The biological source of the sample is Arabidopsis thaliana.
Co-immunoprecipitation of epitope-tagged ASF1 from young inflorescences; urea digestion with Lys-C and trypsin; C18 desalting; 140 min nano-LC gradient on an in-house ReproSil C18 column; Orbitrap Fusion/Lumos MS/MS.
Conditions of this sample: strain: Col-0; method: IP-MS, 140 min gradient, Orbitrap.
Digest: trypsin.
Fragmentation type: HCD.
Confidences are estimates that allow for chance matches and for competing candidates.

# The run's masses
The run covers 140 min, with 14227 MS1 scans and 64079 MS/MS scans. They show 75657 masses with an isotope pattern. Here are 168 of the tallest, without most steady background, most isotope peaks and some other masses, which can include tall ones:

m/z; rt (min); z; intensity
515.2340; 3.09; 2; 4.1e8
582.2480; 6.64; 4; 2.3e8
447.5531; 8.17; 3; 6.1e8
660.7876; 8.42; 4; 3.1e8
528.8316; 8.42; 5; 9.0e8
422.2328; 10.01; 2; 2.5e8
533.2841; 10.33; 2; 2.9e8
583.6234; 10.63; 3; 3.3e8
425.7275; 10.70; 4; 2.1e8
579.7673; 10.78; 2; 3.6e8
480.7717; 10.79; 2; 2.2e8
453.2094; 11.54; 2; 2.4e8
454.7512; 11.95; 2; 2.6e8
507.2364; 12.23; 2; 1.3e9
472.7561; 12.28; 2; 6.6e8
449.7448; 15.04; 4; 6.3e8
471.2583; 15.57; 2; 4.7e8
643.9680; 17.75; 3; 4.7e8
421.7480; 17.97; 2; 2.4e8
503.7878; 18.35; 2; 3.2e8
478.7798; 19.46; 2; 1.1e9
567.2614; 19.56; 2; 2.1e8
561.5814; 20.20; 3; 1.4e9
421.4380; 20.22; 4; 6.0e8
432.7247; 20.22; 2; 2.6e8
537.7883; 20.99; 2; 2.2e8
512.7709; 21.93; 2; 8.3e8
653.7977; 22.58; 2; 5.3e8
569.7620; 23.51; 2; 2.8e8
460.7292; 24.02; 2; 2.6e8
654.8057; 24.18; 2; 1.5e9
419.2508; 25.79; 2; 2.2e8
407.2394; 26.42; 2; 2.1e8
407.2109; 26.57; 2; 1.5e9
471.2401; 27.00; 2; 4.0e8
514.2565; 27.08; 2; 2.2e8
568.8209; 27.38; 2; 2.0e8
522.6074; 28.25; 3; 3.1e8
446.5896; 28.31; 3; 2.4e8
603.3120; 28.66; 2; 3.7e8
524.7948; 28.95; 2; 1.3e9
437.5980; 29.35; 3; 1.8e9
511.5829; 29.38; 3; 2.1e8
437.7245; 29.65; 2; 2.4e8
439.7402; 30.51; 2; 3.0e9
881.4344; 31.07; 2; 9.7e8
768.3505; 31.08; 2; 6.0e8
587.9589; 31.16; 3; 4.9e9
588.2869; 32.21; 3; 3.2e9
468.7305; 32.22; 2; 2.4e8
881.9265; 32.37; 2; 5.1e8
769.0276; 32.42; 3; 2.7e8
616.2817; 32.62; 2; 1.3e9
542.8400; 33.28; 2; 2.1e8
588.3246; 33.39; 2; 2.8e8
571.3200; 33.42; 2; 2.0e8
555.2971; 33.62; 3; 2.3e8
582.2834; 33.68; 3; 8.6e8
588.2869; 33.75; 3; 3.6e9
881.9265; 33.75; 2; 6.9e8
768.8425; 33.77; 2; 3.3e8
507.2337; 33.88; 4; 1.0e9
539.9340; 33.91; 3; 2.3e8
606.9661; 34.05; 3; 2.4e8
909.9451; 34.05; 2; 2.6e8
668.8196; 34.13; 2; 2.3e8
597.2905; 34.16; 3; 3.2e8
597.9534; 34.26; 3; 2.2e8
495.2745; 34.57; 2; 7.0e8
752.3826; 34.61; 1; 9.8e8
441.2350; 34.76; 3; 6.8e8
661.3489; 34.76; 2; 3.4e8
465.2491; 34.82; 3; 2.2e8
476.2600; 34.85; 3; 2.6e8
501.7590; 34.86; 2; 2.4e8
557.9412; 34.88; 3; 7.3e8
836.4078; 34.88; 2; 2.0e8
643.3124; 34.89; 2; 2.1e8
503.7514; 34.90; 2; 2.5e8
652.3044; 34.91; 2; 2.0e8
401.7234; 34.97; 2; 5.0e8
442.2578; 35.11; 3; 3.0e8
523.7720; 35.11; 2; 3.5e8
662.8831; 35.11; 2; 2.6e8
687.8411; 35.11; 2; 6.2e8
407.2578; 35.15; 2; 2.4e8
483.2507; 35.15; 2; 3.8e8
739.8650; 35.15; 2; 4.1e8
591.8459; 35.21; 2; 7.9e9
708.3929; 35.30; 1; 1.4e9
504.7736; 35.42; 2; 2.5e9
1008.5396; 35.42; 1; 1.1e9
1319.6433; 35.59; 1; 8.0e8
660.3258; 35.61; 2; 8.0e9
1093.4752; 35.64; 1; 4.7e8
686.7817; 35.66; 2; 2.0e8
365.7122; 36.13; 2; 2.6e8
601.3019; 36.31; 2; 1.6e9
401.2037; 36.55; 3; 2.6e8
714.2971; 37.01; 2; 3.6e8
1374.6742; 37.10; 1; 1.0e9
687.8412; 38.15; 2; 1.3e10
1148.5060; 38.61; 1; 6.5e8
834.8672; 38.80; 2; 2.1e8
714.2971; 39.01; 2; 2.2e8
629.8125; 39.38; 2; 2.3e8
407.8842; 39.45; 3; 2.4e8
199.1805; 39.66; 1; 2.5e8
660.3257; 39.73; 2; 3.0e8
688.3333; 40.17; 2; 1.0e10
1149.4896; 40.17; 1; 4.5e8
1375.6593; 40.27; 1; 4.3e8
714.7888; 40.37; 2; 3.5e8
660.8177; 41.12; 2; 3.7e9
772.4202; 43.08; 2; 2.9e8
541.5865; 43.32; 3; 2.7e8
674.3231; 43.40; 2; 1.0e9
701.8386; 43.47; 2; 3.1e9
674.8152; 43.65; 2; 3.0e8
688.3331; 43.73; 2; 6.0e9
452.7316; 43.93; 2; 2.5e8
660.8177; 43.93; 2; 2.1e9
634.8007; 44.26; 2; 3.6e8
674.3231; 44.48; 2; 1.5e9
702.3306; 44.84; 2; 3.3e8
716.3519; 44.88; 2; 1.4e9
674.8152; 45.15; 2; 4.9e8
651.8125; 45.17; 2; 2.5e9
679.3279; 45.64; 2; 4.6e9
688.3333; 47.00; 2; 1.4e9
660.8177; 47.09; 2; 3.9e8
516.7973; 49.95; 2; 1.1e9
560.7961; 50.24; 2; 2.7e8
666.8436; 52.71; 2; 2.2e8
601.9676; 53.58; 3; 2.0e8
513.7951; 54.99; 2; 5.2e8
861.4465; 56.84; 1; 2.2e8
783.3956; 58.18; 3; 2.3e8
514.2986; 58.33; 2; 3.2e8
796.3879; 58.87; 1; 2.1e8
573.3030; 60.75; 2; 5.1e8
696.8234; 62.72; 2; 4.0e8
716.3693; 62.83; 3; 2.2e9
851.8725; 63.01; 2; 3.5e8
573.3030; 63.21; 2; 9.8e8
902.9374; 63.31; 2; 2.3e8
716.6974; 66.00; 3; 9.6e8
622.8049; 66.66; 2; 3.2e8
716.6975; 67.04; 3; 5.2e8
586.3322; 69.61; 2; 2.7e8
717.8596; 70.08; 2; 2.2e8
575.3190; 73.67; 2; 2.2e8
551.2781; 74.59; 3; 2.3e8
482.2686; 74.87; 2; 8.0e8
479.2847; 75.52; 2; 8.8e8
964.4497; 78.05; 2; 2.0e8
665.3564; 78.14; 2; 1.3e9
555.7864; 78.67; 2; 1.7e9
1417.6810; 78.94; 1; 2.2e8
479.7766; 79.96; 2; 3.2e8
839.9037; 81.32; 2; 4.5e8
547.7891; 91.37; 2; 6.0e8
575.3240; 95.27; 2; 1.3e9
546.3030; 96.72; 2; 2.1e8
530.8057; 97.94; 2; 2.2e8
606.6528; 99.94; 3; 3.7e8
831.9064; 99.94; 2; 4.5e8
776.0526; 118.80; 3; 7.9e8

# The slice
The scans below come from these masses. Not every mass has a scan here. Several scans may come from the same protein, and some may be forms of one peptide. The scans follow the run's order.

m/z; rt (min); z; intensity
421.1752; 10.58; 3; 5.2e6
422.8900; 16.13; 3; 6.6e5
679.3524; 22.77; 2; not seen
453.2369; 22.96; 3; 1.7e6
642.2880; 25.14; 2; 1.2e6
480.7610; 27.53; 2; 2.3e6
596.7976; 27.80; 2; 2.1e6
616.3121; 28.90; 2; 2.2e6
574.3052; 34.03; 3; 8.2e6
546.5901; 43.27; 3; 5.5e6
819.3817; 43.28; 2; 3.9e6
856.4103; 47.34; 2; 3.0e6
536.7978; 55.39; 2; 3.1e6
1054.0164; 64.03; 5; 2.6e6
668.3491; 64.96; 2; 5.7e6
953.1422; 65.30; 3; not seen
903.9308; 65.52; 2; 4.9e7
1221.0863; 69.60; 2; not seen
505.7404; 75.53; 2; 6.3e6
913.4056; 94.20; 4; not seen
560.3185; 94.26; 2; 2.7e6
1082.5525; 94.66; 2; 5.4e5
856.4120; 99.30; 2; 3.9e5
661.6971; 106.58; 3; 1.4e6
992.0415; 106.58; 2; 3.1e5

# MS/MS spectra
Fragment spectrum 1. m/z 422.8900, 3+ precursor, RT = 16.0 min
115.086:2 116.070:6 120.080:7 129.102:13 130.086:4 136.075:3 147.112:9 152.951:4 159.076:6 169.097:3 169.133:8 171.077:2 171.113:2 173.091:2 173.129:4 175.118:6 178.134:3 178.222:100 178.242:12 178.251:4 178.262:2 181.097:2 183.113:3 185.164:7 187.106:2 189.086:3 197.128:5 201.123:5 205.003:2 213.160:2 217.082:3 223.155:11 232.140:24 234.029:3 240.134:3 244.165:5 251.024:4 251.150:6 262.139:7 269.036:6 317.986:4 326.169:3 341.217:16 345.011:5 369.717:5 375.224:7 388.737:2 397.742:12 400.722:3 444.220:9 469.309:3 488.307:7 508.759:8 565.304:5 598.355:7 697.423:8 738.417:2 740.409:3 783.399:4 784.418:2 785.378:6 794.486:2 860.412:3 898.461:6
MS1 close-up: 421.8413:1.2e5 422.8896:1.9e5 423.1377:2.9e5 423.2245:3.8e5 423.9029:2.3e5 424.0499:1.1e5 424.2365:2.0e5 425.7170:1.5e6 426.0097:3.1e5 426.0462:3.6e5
Labelled peaks: y1 +R (175.118); y2 +G (232.140); y4 +PD (444.220); y7²⁺ +SLR (400.722); y9²⁺ +SE (508.759); y10²⁺ +L (565.304); b2 +HL (251.150); a2 (223.155)
Interpretation: HLSESLRPDGR (99%)
Source protein: Ribosomal RNA-processing protein 43 (At1g60080, Q9ZUI4)

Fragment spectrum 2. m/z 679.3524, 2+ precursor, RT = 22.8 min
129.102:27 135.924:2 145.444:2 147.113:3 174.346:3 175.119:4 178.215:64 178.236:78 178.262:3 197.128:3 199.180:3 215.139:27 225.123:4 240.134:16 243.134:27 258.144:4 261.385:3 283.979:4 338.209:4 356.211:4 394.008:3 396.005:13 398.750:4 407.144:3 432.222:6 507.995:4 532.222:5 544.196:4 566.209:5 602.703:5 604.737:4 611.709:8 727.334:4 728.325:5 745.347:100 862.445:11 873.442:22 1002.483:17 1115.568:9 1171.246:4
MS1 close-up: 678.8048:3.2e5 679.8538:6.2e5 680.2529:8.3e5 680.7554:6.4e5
Labelled peaks: y1 +R (175.119); y3 +QE (432.222); y6 +PSE (745.347); y7 +K (873.442); y8 +E (1002.483); y9 +L (1115.568); b2 +EL (243.134); y6-H2O (727.334); y6-NH3 (728.325); b2-H2O (225.123); b3-H2O (338.209); a2 (215.139); internal EK-H2O (240.134); internal EK (258.144)
Interpretation: ELLEKPSEQER (99%)
Source protein: Uncharacterized protein (AN1_LOCUS26684, A0A654GDQ8)

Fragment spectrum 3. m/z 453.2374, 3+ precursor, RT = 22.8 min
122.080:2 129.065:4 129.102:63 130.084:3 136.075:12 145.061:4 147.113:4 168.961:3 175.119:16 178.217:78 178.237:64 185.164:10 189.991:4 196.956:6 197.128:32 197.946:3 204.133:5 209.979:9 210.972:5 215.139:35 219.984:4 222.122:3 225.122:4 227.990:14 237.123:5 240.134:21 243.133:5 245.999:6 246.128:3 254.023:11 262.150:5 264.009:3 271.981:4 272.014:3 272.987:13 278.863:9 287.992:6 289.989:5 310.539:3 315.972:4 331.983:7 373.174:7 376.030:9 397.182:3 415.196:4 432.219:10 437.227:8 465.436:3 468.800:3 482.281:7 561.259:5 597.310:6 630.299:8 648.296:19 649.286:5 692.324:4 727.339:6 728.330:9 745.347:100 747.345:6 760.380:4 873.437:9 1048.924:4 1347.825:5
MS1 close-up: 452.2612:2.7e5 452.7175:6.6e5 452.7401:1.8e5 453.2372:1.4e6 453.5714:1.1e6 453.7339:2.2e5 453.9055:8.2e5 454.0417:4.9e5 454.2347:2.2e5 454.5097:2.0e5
Same neutral mass as scan 2, in a different charge state and at about the same time. Recurring here: that scan's b2, y1, y3, y6 and y7.
Labelled peaks: y1 +R (175.119); y3 +QE (432.219); y4 +E (561.259); y5 +S (648.296); y6 +P (745.347); y6²⁺ (373.174); y7 +K (873.437); y7²⁺ (437.227); b2 +EL (243.133); y3-NH3 (415.196); y6-H2O (727.339); y6-NH3 (728.330); b2-H2O (225.122); a2 (215.139)
Interpretation: ELLEKPSEQER (99%)
Source protein: Uncharacterized protein (AN1_LOCUS26684, A0A654GDQ8)

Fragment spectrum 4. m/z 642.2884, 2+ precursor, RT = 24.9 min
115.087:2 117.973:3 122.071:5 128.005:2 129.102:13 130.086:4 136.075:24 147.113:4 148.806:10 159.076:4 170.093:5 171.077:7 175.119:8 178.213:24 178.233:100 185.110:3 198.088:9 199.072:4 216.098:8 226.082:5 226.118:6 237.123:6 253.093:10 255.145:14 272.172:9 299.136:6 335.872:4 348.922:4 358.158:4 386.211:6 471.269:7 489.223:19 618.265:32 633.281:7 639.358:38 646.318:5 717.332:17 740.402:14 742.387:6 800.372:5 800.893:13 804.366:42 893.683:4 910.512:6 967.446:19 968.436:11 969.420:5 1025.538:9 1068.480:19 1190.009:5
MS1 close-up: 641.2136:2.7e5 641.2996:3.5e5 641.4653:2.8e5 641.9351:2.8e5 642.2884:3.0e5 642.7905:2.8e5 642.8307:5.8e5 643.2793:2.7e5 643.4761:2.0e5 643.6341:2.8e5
Labelled peaks: y1 +R (175.119); y2 +P (272.172); y4 +GC[Carbamidomethyl] (489.223); y5 +E (618.265); y6 +V (717.332); y7 +S (804.366); y9 +TY (1068.480); b2 +QS (216.098); y2-NH3 (255.145); b2-H2O (198.088); b2-NH3 (199.072); b3-H2O (299.136); parent-H2O²⁺ (633.281); imm. Y (136.075)
Interpretation: QSTYSVEGC[Carbamidomethyl]PR (99%)
Source protein: Protein SWOLLEN 1 (SWO1, F4JP43)

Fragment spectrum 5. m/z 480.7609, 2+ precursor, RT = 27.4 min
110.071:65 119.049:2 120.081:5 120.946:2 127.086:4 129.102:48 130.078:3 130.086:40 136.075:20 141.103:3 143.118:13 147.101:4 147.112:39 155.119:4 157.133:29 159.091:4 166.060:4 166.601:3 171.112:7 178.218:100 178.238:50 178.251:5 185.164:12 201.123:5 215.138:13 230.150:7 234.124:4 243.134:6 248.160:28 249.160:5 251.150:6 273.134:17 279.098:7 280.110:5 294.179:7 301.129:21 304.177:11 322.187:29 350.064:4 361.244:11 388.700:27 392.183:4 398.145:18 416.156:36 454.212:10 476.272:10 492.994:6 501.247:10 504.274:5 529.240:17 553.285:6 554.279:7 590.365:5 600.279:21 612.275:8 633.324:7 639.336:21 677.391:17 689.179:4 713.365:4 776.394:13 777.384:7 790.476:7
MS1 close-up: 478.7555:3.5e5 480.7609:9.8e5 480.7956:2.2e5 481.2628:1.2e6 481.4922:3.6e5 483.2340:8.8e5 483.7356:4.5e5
Labelled peaks: y1 +K (147.112); y2 +T (248.160); y3 +I (361.244); y4 +D (476.272); y5 +Y (639.336); y6 +H (776.394); y6²⁺ (388.700); b3 +ALH (322.187); b5 +YD (600.279); b6 +I (713.365); y1-H2O (129.102); y1-NH3 (130.086); y2-H2O (230.150); b3-H2O (304.177); b4-H2O²⁺ (234.124); a2 (157.133); internal IT (215.138); internal LH (251.150); internal HY-CO (273.134); internal YD (279.098); internal HY (301.129); internal YDI (392.183); internal HYD (416.156); internal LHYD (529.240); imm. H (110.071); imm. Y (136.075)
Interpretation: ALHYDITK (99%)
Source protein: Uncharacterized protein (AN1_LOCUS26684, A0A654GDQ8)

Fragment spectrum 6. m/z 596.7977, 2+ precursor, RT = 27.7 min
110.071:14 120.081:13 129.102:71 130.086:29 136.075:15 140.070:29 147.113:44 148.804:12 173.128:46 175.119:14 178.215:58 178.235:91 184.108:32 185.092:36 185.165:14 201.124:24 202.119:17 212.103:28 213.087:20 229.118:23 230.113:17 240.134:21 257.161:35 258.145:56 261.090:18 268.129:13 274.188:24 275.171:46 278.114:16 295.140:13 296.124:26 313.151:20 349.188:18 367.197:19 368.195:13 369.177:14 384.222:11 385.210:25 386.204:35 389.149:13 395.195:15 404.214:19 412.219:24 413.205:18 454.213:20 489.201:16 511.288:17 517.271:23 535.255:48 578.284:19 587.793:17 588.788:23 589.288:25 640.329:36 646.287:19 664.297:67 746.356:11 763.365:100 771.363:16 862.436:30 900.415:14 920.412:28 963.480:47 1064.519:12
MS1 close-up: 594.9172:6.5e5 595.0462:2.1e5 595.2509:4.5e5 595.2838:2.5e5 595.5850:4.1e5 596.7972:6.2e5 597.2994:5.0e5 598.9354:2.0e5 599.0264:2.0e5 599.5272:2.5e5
Labelled peaks: y1 +K (147.113); y2 +Q (275.171); y3 +E (404.214); y4 +M (535.255); y5 +E (664.297); y6 +V (763.365); y7 +V (862.436); y8 +T (963.480); y9 +T (1064.519); b2 +QT (230.113); y1-H2O (129.102); y1-NH3 (130.086); y2-H2O (257.161); y2-NH3 (258.145); y3-H2O (386.204); y5-H2O (646.287); b2-H2O (212.103); b2-NH3 (213.087); b3-H2O (313.151); b4-H2O (412.219); b4-NH3 (413.205); b5-H2O (511.288); b6-H2O (640.329); b7-H2O (771.363); b8-H2O (900.415); a2 (202.119); parent-H2O²⁺ (587.793); internal TV-CO (173.128); internal TV (201.124); internal VE (229.118); internal EM (261.090); internal MEQ (389.149); internal VEME (489.201)
Interpretation: QTTVVEMEQK (99%)
Source protein: Uncharacterized protein (AN1_LOCUS26684, A0A654GDQ8)

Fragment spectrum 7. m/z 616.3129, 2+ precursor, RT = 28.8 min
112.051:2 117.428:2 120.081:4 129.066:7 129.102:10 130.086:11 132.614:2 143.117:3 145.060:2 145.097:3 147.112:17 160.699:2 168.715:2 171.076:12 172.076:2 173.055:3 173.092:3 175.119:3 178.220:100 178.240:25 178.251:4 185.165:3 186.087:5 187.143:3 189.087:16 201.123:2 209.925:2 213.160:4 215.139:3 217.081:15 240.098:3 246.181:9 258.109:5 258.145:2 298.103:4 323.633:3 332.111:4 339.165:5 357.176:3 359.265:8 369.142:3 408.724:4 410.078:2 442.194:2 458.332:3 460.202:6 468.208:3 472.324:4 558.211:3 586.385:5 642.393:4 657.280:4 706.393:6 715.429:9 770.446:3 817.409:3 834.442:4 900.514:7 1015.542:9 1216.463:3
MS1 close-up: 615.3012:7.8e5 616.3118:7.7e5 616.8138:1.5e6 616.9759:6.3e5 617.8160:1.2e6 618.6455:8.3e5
Labelled peaks: y1 +K (147.112); y2 +V (246.181); y3 +L (359.265); y4 +V (458.332); y5 +Q (586.385); y6 +E (715.429); y8 +GQ (900.514); y9 +D (1015.542); b2 +TD (217.081); b3 +D (332.111); y1-H2O (129.102); y1-NH3 (130.086); a2 (189.087); internal EQV-H2O (339.165); internal EQV (357.176)
Interpretation: TDDGQEQVLVK (99%)
Source protein: Protein SWOLLEN 1 (SWO1, F4JP43)

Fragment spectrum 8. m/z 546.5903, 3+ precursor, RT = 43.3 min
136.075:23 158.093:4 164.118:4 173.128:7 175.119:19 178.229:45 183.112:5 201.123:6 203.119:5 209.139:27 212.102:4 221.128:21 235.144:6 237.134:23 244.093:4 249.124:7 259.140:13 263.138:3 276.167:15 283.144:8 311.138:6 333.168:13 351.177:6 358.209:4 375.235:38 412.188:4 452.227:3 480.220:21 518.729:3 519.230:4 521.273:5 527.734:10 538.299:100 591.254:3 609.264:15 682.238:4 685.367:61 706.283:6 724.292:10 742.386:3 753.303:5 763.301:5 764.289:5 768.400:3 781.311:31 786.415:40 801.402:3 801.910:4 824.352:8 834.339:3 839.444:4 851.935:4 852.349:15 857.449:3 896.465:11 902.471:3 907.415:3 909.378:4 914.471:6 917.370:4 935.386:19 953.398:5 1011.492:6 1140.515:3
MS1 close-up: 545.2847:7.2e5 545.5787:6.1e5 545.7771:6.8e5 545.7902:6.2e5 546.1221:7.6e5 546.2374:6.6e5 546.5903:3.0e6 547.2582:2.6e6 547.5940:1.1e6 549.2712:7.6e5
Labelled peaks: y1 +R (175.119); y2 +T (276.167); y3 +V (375.235); y4 +Y (538.299); y5 +F (685.367); y6 +T (786.415); y7 +A (857.449); y8 +G (914.471); b2 +HV (237.134); b3 +N (351.177); b4 +E (480.220); b5 +E (609.264); b6 +D (724.292); b7 +G (781.311); b8 +A (852.349); b9 +T (953.398); y1-NH3 (158.093); y2-NH3 (259.140); y3-NH3 (358.209); y4-NH3 (521.273); y6-H2O (768.400); y7-H2O (839.444); y8-H2O (896.465); y9-H2O (1011.492); b3-H2O (333.168); b5-H2O (591.254); b6-H2O (706.283); b7-H2O (763.301); b7-NH3 (764.289); b8-H2O (834.339); b9-H2O (935.386); a2 (209.139); a4 (452.227); a8 (824.352); internal VT-CO (173.128); internal VT-H2O (183.112); internal VT (201.123); internal TF-CO (221.128); internal YV-CO (235.144); internal NE (244.093); internal TF (249.124); internal YV (263.138); internal FY-CO (283.144); internal FY (311.138); internal TFY (412.188); imm. Y (136.075)
Interpretation: HVNEEDGATFYVTR (99%)
Source protein: Uncharacterized protein (AXX17_At3g56830, A0A178VJL9)

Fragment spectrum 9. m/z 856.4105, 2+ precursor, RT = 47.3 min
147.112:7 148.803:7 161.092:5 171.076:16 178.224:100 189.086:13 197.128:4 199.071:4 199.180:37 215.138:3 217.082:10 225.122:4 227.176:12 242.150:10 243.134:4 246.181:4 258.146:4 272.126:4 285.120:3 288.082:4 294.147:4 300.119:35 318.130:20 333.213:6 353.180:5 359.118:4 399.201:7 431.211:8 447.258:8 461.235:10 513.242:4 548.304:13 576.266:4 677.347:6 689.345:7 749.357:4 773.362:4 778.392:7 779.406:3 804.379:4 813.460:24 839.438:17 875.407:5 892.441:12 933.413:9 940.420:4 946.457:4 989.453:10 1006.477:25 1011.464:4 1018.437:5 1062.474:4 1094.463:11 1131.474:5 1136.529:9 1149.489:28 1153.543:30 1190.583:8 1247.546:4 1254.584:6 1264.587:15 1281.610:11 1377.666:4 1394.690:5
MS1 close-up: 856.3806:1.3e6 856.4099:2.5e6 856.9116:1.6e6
Labelled peaks: y1 +K (147.112); y2 +V (246.181); y3 +S (333.213); y4 +N (447.258); y5 +T (548.304); y6 +E (677.347); y7 +T (778.392); y8 +N (892.441); y9 +N (1006.477); y10 +F (1153.543); y11 +Q (1281.610); y12 +L (1394.690); b2 +TS (189.086); b3 +E (318.130); b4 +L (431.211); y8-NH3 (875.407); y9-NH3 (989.453); y10-NH3 (1136.529); y11-NH3 (1264.587); y12-NH3 (1377.666); b2-H2O (171.076); b3-H2O (300.119); b9-NH3 (1018.437); b11-H2O (1247.546); a2 (161.092); internal SE-H2O (199.071); internal EL-CO (215.138); internal SE (217.082); internal EL-H2O (225.122); internal LQ (242.150); internal EL (243.134)
Interpretation: TSELQFNNTETNSVK (99%)
Source protein: Protein SWOLLEN 1 (SWO1, F4JP43)

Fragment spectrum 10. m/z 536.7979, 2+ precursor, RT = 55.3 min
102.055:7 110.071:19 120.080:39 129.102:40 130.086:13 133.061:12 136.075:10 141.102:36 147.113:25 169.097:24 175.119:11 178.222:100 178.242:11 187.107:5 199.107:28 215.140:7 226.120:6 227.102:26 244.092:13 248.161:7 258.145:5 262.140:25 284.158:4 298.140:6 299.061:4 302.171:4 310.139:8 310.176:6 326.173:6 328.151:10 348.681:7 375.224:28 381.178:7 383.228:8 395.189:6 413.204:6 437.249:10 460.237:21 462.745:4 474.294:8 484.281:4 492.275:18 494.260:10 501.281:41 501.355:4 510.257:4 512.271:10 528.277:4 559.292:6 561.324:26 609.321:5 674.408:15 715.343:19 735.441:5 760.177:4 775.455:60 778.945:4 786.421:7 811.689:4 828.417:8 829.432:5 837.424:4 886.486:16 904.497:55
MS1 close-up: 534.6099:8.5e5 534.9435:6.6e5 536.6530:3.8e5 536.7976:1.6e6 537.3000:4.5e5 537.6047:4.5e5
Labelled peaks: y1 +K (147.113); y2 +D (262.140); y3 +L (375.224); y4 +V (474.294); y5 +S (561.324); y6 +L (674.408); y7 +T (775.455); y8 +E (904.497); y9²⁺ +P (501.281); b2 +AP (169.097); b3 +E (298.140); b5 +TL (512.271); y1-H2O (129.102); y1-NH3 (130.086); y8-H2O (886.486); y9-H2O²⁺ (492.275); b4-H2O (381.178); b5-H2O (494.260); a2 (141.102); internal SV (187.107); internal PE-CO (199.107); internal TL (215.140); internal PE (227.102); internal TLS-H2O (284.158); internal TLS (302.171); internal PET-H2O (310.139); internal PET (328.151); imm. E (102.055)
Interpretation: APETLSVLDK (99%)
Source protein: Protein SWOLLEN 1 (SWO1, F4JP43)

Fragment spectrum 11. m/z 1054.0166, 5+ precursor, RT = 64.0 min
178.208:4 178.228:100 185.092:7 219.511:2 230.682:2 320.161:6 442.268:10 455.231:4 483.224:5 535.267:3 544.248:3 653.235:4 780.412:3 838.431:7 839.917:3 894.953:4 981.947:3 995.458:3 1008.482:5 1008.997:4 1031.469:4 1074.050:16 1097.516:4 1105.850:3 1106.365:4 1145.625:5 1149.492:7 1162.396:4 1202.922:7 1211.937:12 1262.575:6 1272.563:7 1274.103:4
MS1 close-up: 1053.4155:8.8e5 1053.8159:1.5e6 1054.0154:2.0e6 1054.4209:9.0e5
Labelled peaks: none made
Interpretation: unassigned

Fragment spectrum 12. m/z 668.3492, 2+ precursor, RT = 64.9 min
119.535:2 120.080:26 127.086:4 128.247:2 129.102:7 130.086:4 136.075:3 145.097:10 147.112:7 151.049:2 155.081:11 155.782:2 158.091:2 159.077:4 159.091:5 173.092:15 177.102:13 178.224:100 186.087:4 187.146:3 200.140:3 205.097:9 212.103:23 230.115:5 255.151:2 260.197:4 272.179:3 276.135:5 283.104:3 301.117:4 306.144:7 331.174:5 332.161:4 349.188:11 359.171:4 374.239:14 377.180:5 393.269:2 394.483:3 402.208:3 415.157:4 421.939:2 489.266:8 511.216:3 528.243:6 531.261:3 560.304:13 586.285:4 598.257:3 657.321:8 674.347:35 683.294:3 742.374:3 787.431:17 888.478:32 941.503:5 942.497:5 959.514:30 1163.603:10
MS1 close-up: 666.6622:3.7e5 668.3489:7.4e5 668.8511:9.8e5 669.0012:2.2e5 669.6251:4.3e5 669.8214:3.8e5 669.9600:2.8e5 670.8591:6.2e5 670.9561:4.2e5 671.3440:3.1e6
Labelled peaks: y1 +K (147.112); y2 +L (260.197); y3 +N (374.239); y4 +D (489.266); y5 +A (560.304); y6 +N (674.347); y7 +I (787.431); y8 +T (888.478); y9 +A (959.514); y11 +GF (1163.603); b2 +AT (173.092); b3 +G (230.115); b4 +F (377.180); y1-H2O (129.102); y1-NH3 (130.086); y6-NH3 (657.321); y9-H2O (941.503); y9-NH3 (942.497); b2-H2O (155.081); b3-H2O (212.103); b4-H2O (359.171); b6-H2O (531.261); a2 (145.097); a4 (349.188); internal NA-CO (158.091); internal TG (159.077); internal GF-CO (177.102); internal NA (186.087); internal GF (205.097); internal GFA (276.135); internal TGF (306.144); internal NADN (415.157); imm. F (120.080)
Interpretation: ATGFATINADNLK (99%)
Source protein: Uncharacterized protein (AN1_LOCUS26684, A0A654GDQ8)

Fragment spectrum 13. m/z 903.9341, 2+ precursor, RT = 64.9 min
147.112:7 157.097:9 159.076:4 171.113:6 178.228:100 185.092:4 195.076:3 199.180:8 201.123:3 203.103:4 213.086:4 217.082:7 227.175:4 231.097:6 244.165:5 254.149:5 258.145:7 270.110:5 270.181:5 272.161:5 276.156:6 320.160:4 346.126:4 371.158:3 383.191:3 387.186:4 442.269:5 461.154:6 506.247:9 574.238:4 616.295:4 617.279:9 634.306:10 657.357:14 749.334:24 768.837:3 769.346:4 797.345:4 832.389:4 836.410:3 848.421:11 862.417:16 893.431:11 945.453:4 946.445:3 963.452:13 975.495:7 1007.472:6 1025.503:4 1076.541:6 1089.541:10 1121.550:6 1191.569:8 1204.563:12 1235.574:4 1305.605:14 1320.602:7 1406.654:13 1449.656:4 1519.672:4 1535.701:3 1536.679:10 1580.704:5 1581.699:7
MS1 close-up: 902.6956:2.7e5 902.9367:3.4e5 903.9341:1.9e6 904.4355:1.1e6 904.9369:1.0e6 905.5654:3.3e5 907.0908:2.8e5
Labelled peaks: y1 +K (147.112); y2 +E (276.156); y4 +TE (506.247); y5 +Q (634.306); y6 +D (749.334); y7 +L (862.417); y8 +L (975.495); y9 +N (1089.541); y10 +D (1204.563); y11 +T (1305.605); y12 +T (1406.654); y13 +E (1535.701); b2 +IG (171.113); b3 +T (272.161); b9 (945.453); y2-H2O (258.145); y3-H2O (387.186); y5-H2O (616.295); y5-NH3 (617.279); b3-H2O (254.149); b4-H2O (383.191); a3 (244.165)
Interpretation: IGTETTDNLLDQTEEK (99%)
Source protein: Protein SWOLLEN 1 (SWO1, F4JP43)

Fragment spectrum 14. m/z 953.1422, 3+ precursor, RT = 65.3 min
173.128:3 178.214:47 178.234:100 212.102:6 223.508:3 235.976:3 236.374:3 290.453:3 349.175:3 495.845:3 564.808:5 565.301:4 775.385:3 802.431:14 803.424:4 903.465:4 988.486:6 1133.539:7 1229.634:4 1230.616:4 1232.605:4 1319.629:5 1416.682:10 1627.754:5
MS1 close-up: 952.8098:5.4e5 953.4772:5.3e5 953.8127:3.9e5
Labelled peaks: y3²⁺ +VVK (173.128); y8 (802.431); y9 +T (903.465); y11 +DD (1133.539); y12 +V (1232.605); y13 +S (1319.629); y14 +P (1416.682); y16 +PN (1627.754); b7 (775.385); b9 +VN (988.486); b11 +LQ (1229.634)
Interpretation: SLSKEETVNLQPNPSVDDTPGESSVVK isolated at M+1 (90%)
Source protein: Protein SWOLLEN 1 (SWO1, F4JP43)

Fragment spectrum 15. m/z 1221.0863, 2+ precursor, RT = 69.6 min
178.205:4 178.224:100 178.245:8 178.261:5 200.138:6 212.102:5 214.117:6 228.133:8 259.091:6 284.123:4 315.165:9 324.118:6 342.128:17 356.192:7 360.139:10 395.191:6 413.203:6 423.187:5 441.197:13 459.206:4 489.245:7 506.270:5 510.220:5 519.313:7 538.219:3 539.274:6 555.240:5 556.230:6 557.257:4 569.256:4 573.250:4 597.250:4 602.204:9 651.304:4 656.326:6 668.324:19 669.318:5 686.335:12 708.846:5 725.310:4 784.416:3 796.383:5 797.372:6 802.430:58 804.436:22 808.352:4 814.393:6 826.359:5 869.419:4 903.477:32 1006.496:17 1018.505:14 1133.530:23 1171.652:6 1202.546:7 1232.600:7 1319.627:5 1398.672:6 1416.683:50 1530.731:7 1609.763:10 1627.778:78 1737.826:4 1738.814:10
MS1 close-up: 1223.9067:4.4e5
Labelled peaks: y5 (519.313); y8 +PGE (802.430); y9 +T (903.477); y10 +D (1018.505); y11 +D (1133.530); y12 +V (1232.600); y13 +S (1319.627); y14 +P (1416.683); y14²⁺ (708.846); y15 +N (1530.731); y16 +P (1627.778); b2 +EE (259.091); b3 +T (360.139); b4 +V (459.206); b5 +N (573.250); b6 +L (686.335); b7 +Q (814.393); y8-H2O (784.416); y14-H2O (1398.672); y16-H2O (1609.763); y17-H2O (1737.826); y17-NH3 (1738.814); y17-H2O²⁺ (869.419); b3-H2O (342.128); b4-H2O (441.197); b5-H2O (555.240); b5-NH3 (556.230); b6-H2O (668.324); b7-H2O (796.383); b7-NH3 (797.372); internal NL-CO (200.138); internal PN (212.102); internal VN (214.117); internal NL (228.133); internal PGE (284.123); internal TVN (315.165); internal NLQ (356.192); internal PGESSV (557.257)
Interpretation: EETVNLQPNPSVDDTPGESSVVK (99%)
Source protein: Protein SWOLLEN 1 (SWO1, F4JP43)

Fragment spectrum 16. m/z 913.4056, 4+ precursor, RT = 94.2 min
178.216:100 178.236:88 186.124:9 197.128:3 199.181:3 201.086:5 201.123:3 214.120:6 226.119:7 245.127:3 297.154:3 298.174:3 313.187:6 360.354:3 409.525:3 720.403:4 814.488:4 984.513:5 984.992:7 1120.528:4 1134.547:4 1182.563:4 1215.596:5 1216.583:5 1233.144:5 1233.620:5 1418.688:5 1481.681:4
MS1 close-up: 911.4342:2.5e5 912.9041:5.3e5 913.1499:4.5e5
Labelled peaks: none made
Interpretation: unassigned

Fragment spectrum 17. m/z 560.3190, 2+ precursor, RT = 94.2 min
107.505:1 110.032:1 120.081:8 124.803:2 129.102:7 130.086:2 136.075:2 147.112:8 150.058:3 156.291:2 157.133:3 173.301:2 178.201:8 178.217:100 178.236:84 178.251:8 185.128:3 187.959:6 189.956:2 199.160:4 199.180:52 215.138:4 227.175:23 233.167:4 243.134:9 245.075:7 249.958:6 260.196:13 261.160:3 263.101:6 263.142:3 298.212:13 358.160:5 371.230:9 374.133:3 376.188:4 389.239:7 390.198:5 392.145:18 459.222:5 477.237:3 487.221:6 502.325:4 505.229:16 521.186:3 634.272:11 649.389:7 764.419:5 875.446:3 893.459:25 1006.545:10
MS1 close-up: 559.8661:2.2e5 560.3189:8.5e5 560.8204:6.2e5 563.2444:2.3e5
Labelled peaks: y1 +K (147.112); y2 +I (260.196); y3 +E (389.239); y4 +I (502.325); y5 +F (649.389); y6 +D (764.419); y7 +E (893.459); y8 +I (1006.545); b2 +II (227.175); y1-H2O (129.102); y1-NH3 (130.086); y3-H2O (371.230); y7-H2O (875.446); a2 (199.180); internal IED (358.160); internal EDF-H2O (374.133); internal DFI (376.188); internal EDF (392.145); internal IEDF (505.229); imm. F (120.081)
Interpretation: IIEDFIEIK (99%)
Source protein: Uncharacterized protein (AN1_LOCUS26684, A0A654GDQ8)

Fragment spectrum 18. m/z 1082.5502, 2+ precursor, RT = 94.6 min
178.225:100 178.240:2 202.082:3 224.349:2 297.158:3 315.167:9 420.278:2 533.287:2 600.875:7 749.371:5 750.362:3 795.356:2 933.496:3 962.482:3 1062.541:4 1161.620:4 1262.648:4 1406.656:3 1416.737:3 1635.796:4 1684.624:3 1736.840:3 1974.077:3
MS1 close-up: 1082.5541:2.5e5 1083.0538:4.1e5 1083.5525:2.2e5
Labelled peaks: y5 (533.287); y7 +DT (749.371); y9 +AI (933.496); y10 +E (1062.541); y11 +V (1161.620); y12 +T (1262.648); y16 (1635.796); y17 +T (1736.840); b2 +NS (202.082); b3 +I (315.167); y14-H2O (1416.737); b3-H2O (297.158)
Interpretation: NSILTSNTATVEAIDTTDLGK (99%)
Source protein: Protein SWOLLEN 1 (SWO1, F4JP43)

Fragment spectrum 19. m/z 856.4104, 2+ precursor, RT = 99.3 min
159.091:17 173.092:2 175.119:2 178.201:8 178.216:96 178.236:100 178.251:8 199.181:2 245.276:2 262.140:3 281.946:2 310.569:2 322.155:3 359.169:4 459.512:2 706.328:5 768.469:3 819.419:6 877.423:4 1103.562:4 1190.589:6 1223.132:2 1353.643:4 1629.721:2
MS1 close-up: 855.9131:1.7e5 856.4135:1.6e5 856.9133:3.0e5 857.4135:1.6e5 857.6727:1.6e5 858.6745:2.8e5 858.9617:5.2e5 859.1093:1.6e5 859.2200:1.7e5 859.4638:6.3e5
Labelled peaks: y2 +DK (262.140); y6 (706.328); y7 +L (819.419); y10 +ANV (1103.562); y11 +S (1190.589); y12 +Y (1353.643); b2 +TA (173.092); b3 +W (359.169); imm. W (159.091)
Interpretation: TAWYSANVLSLEDDK (99%)
Source protein: Protein SWOLLEN 1 (SWO1, F4JP43)

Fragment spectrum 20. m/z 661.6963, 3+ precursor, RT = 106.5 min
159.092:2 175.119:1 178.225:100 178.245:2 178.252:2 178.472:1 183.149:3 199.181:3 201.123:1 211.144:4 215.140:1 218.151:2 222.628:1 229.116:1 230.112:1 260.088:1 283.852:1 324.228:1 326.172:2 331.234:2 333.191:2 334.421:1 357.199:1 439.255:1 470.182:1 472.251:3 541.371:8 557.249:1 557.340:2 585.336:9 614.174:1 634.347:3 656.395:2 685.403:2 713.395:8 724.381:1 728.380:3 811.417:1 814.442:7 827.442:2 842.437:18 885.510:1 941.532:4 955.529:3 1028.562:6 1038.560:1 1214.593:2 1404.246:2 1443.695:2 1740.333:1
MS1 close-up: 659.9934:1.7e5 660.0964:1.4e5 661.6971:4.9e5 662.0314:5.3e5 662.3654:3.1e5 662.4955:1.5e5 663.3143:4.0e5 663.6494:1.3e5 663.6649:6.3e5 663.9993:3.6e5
Labelled peaks: y2 +AK (218.151); y3 +I (331.234); y5 +PI (541.371); y6 +D (656.395); y9 +GDL (941.532); y10 +S (1028.562); b4 (472.251); b5 +L (585.336); b6 +Q (713.395); b6²⁺ (357.199); b7 +E (842.437); b8 +L (955.529); b11 +SGD (1214.593); y2-NH3 (201.123); a5 (557.340); a6 (685.403); a7 (814.442); internal SGD (260.088); internal PII (324.228); internal LDP (326.172); internal LDPI (439.255)
Interpretation: SREVLQELSGDLDPIIAK (99%)
Source protein: Uncharacterized protein (AXX17_At3g56830, A0A178VJL9)

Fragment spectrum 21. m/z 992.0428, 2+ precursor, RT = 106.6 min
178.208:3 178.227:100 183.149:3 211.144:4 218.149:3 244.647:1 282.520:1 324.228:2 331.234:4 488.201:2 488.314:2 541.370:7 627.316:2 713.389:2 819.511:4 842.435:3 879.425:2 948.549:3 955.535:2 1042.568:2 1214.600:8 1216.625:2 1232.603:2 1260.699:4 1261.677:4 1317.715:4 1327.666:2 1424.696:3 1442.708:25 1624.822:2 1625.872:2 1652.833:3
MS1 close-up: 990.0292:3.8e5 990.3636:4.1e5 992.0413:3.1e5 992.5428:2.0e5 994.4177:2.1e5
Same neutral mass as scan 20, in a different charge state and at about the same time. Shared peaks include scan 20's b6, b7, b8, b11, y2, y3 and y5.
Labelled peaks: y2 +AK (218.149); y3 +I (331.234); y5 +PI (541.370); b6 (713.389); b7 +E (842.435); b8 +L (955.535); b9 +S (1042.568); b11 +GD (1214.600); b12 +L (1327.666); b13 +D (1442.708); b15 +PI (1652.833); b13-H2O (1424.696); internal PII (324.228)
Interpretation: SREVLQELSGDLDPIIAK (99%)
Source protein: Uncharacterized protein (AXX17_At3g56830, A0A178VJL9)

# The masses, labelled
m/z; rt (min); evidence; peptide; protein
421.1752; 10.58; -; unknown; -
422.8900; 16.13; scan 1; HLSESLRPDGR; Ribosomal RNA-processing protein 43 (Q9ZUI4)
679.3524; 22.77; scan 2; ELLEKPSEQER; Uncharacterized protein (A0A654GDQ8)
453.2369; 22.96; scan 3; ELLEKPSEQER; Uncharacterized protein (A0A654GDQ8)
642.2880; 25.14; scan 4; QSTYSVEGC[Carbamidomethyl]PR; SWO1
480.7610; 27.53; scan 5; ALHYDITK; Uncharacterized protein (A0A654GDQ8)
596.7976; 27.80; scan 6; QTTVVEMEQK; Uncharacterized protein (A0A654GDQ8)
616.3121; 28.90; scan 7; TDDGQEQVLVK; SWO1
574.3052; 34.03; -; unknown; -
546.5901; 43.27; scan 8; HVNEEDGATFYVTR; Uncharacterized protein (A0A178VJL9)
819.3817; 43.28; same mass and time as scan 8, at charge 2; HVNEEDGATFYVTR; Uncharacterized protein (A0A178VJL9)
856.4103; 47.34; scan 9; TSELQFNNTETNSVK; SWO1
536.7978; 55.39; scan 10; APETLSVLDK; SWO1
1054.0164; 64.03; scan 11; unknown; -
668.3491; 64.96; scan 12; ATGFATINADNLK; Uncharacterized protein (A0A654GDQ8)
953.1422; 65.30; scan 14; SLSKEETVNLQPNPSVDDTPGESSVVK isolated at M+1; SWO1
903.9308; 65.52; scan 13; IGTETTDNLLDQTEEK; SWO1
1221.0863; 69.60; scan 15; EETVNLQPNPSVDDTPGESSVVK; SWO1
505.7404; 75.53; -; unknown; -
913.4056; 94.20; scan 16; unknown; -
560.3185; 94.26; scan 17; IIEDFIEIK; Uncharacterized protein (A0A654GDQ8)
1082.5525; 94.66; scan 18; NSILTSNTATVEAIDTTDLGK; SWO1
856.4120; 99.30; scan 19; TAWYSANVLSLEDDK; SWO1
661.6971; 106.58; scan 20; SREVLQELSGDLDPIIAK; Uncharacterized protein (A0A178VJL9)
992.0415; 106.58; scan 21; SREVLQELSGDLDPIIAK; Uncharacterized protein (A0A178VJL9)

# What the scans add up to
- Scans 2, 3, 5, 6, 12 and 17: 5 peptides of Uncharacterized protein (AN1_LOCUS26684, A0A654GDQ8). These scans cover residues 396-408, 518-527, 530-537, 583-593 and 601-609 of its 809 residues.
- Scans 4, 7, 9, 10, 13, 14, 15, 18 and 19: 9 peptides of Protein SWOLLEN 1 (SWO1, F4JP43). These scans cover residues 151-188, 204-240, 619-629, 666-675, 766-780 and 1590-1604 of its 2037 residues.
- Scans 8, 20 and 21: 2 peptides of Uncharacterized protein (AXX17_At3g56830, A0A178VJL9). These scans cover residues 176-189 and 309-326 of its 347 residues.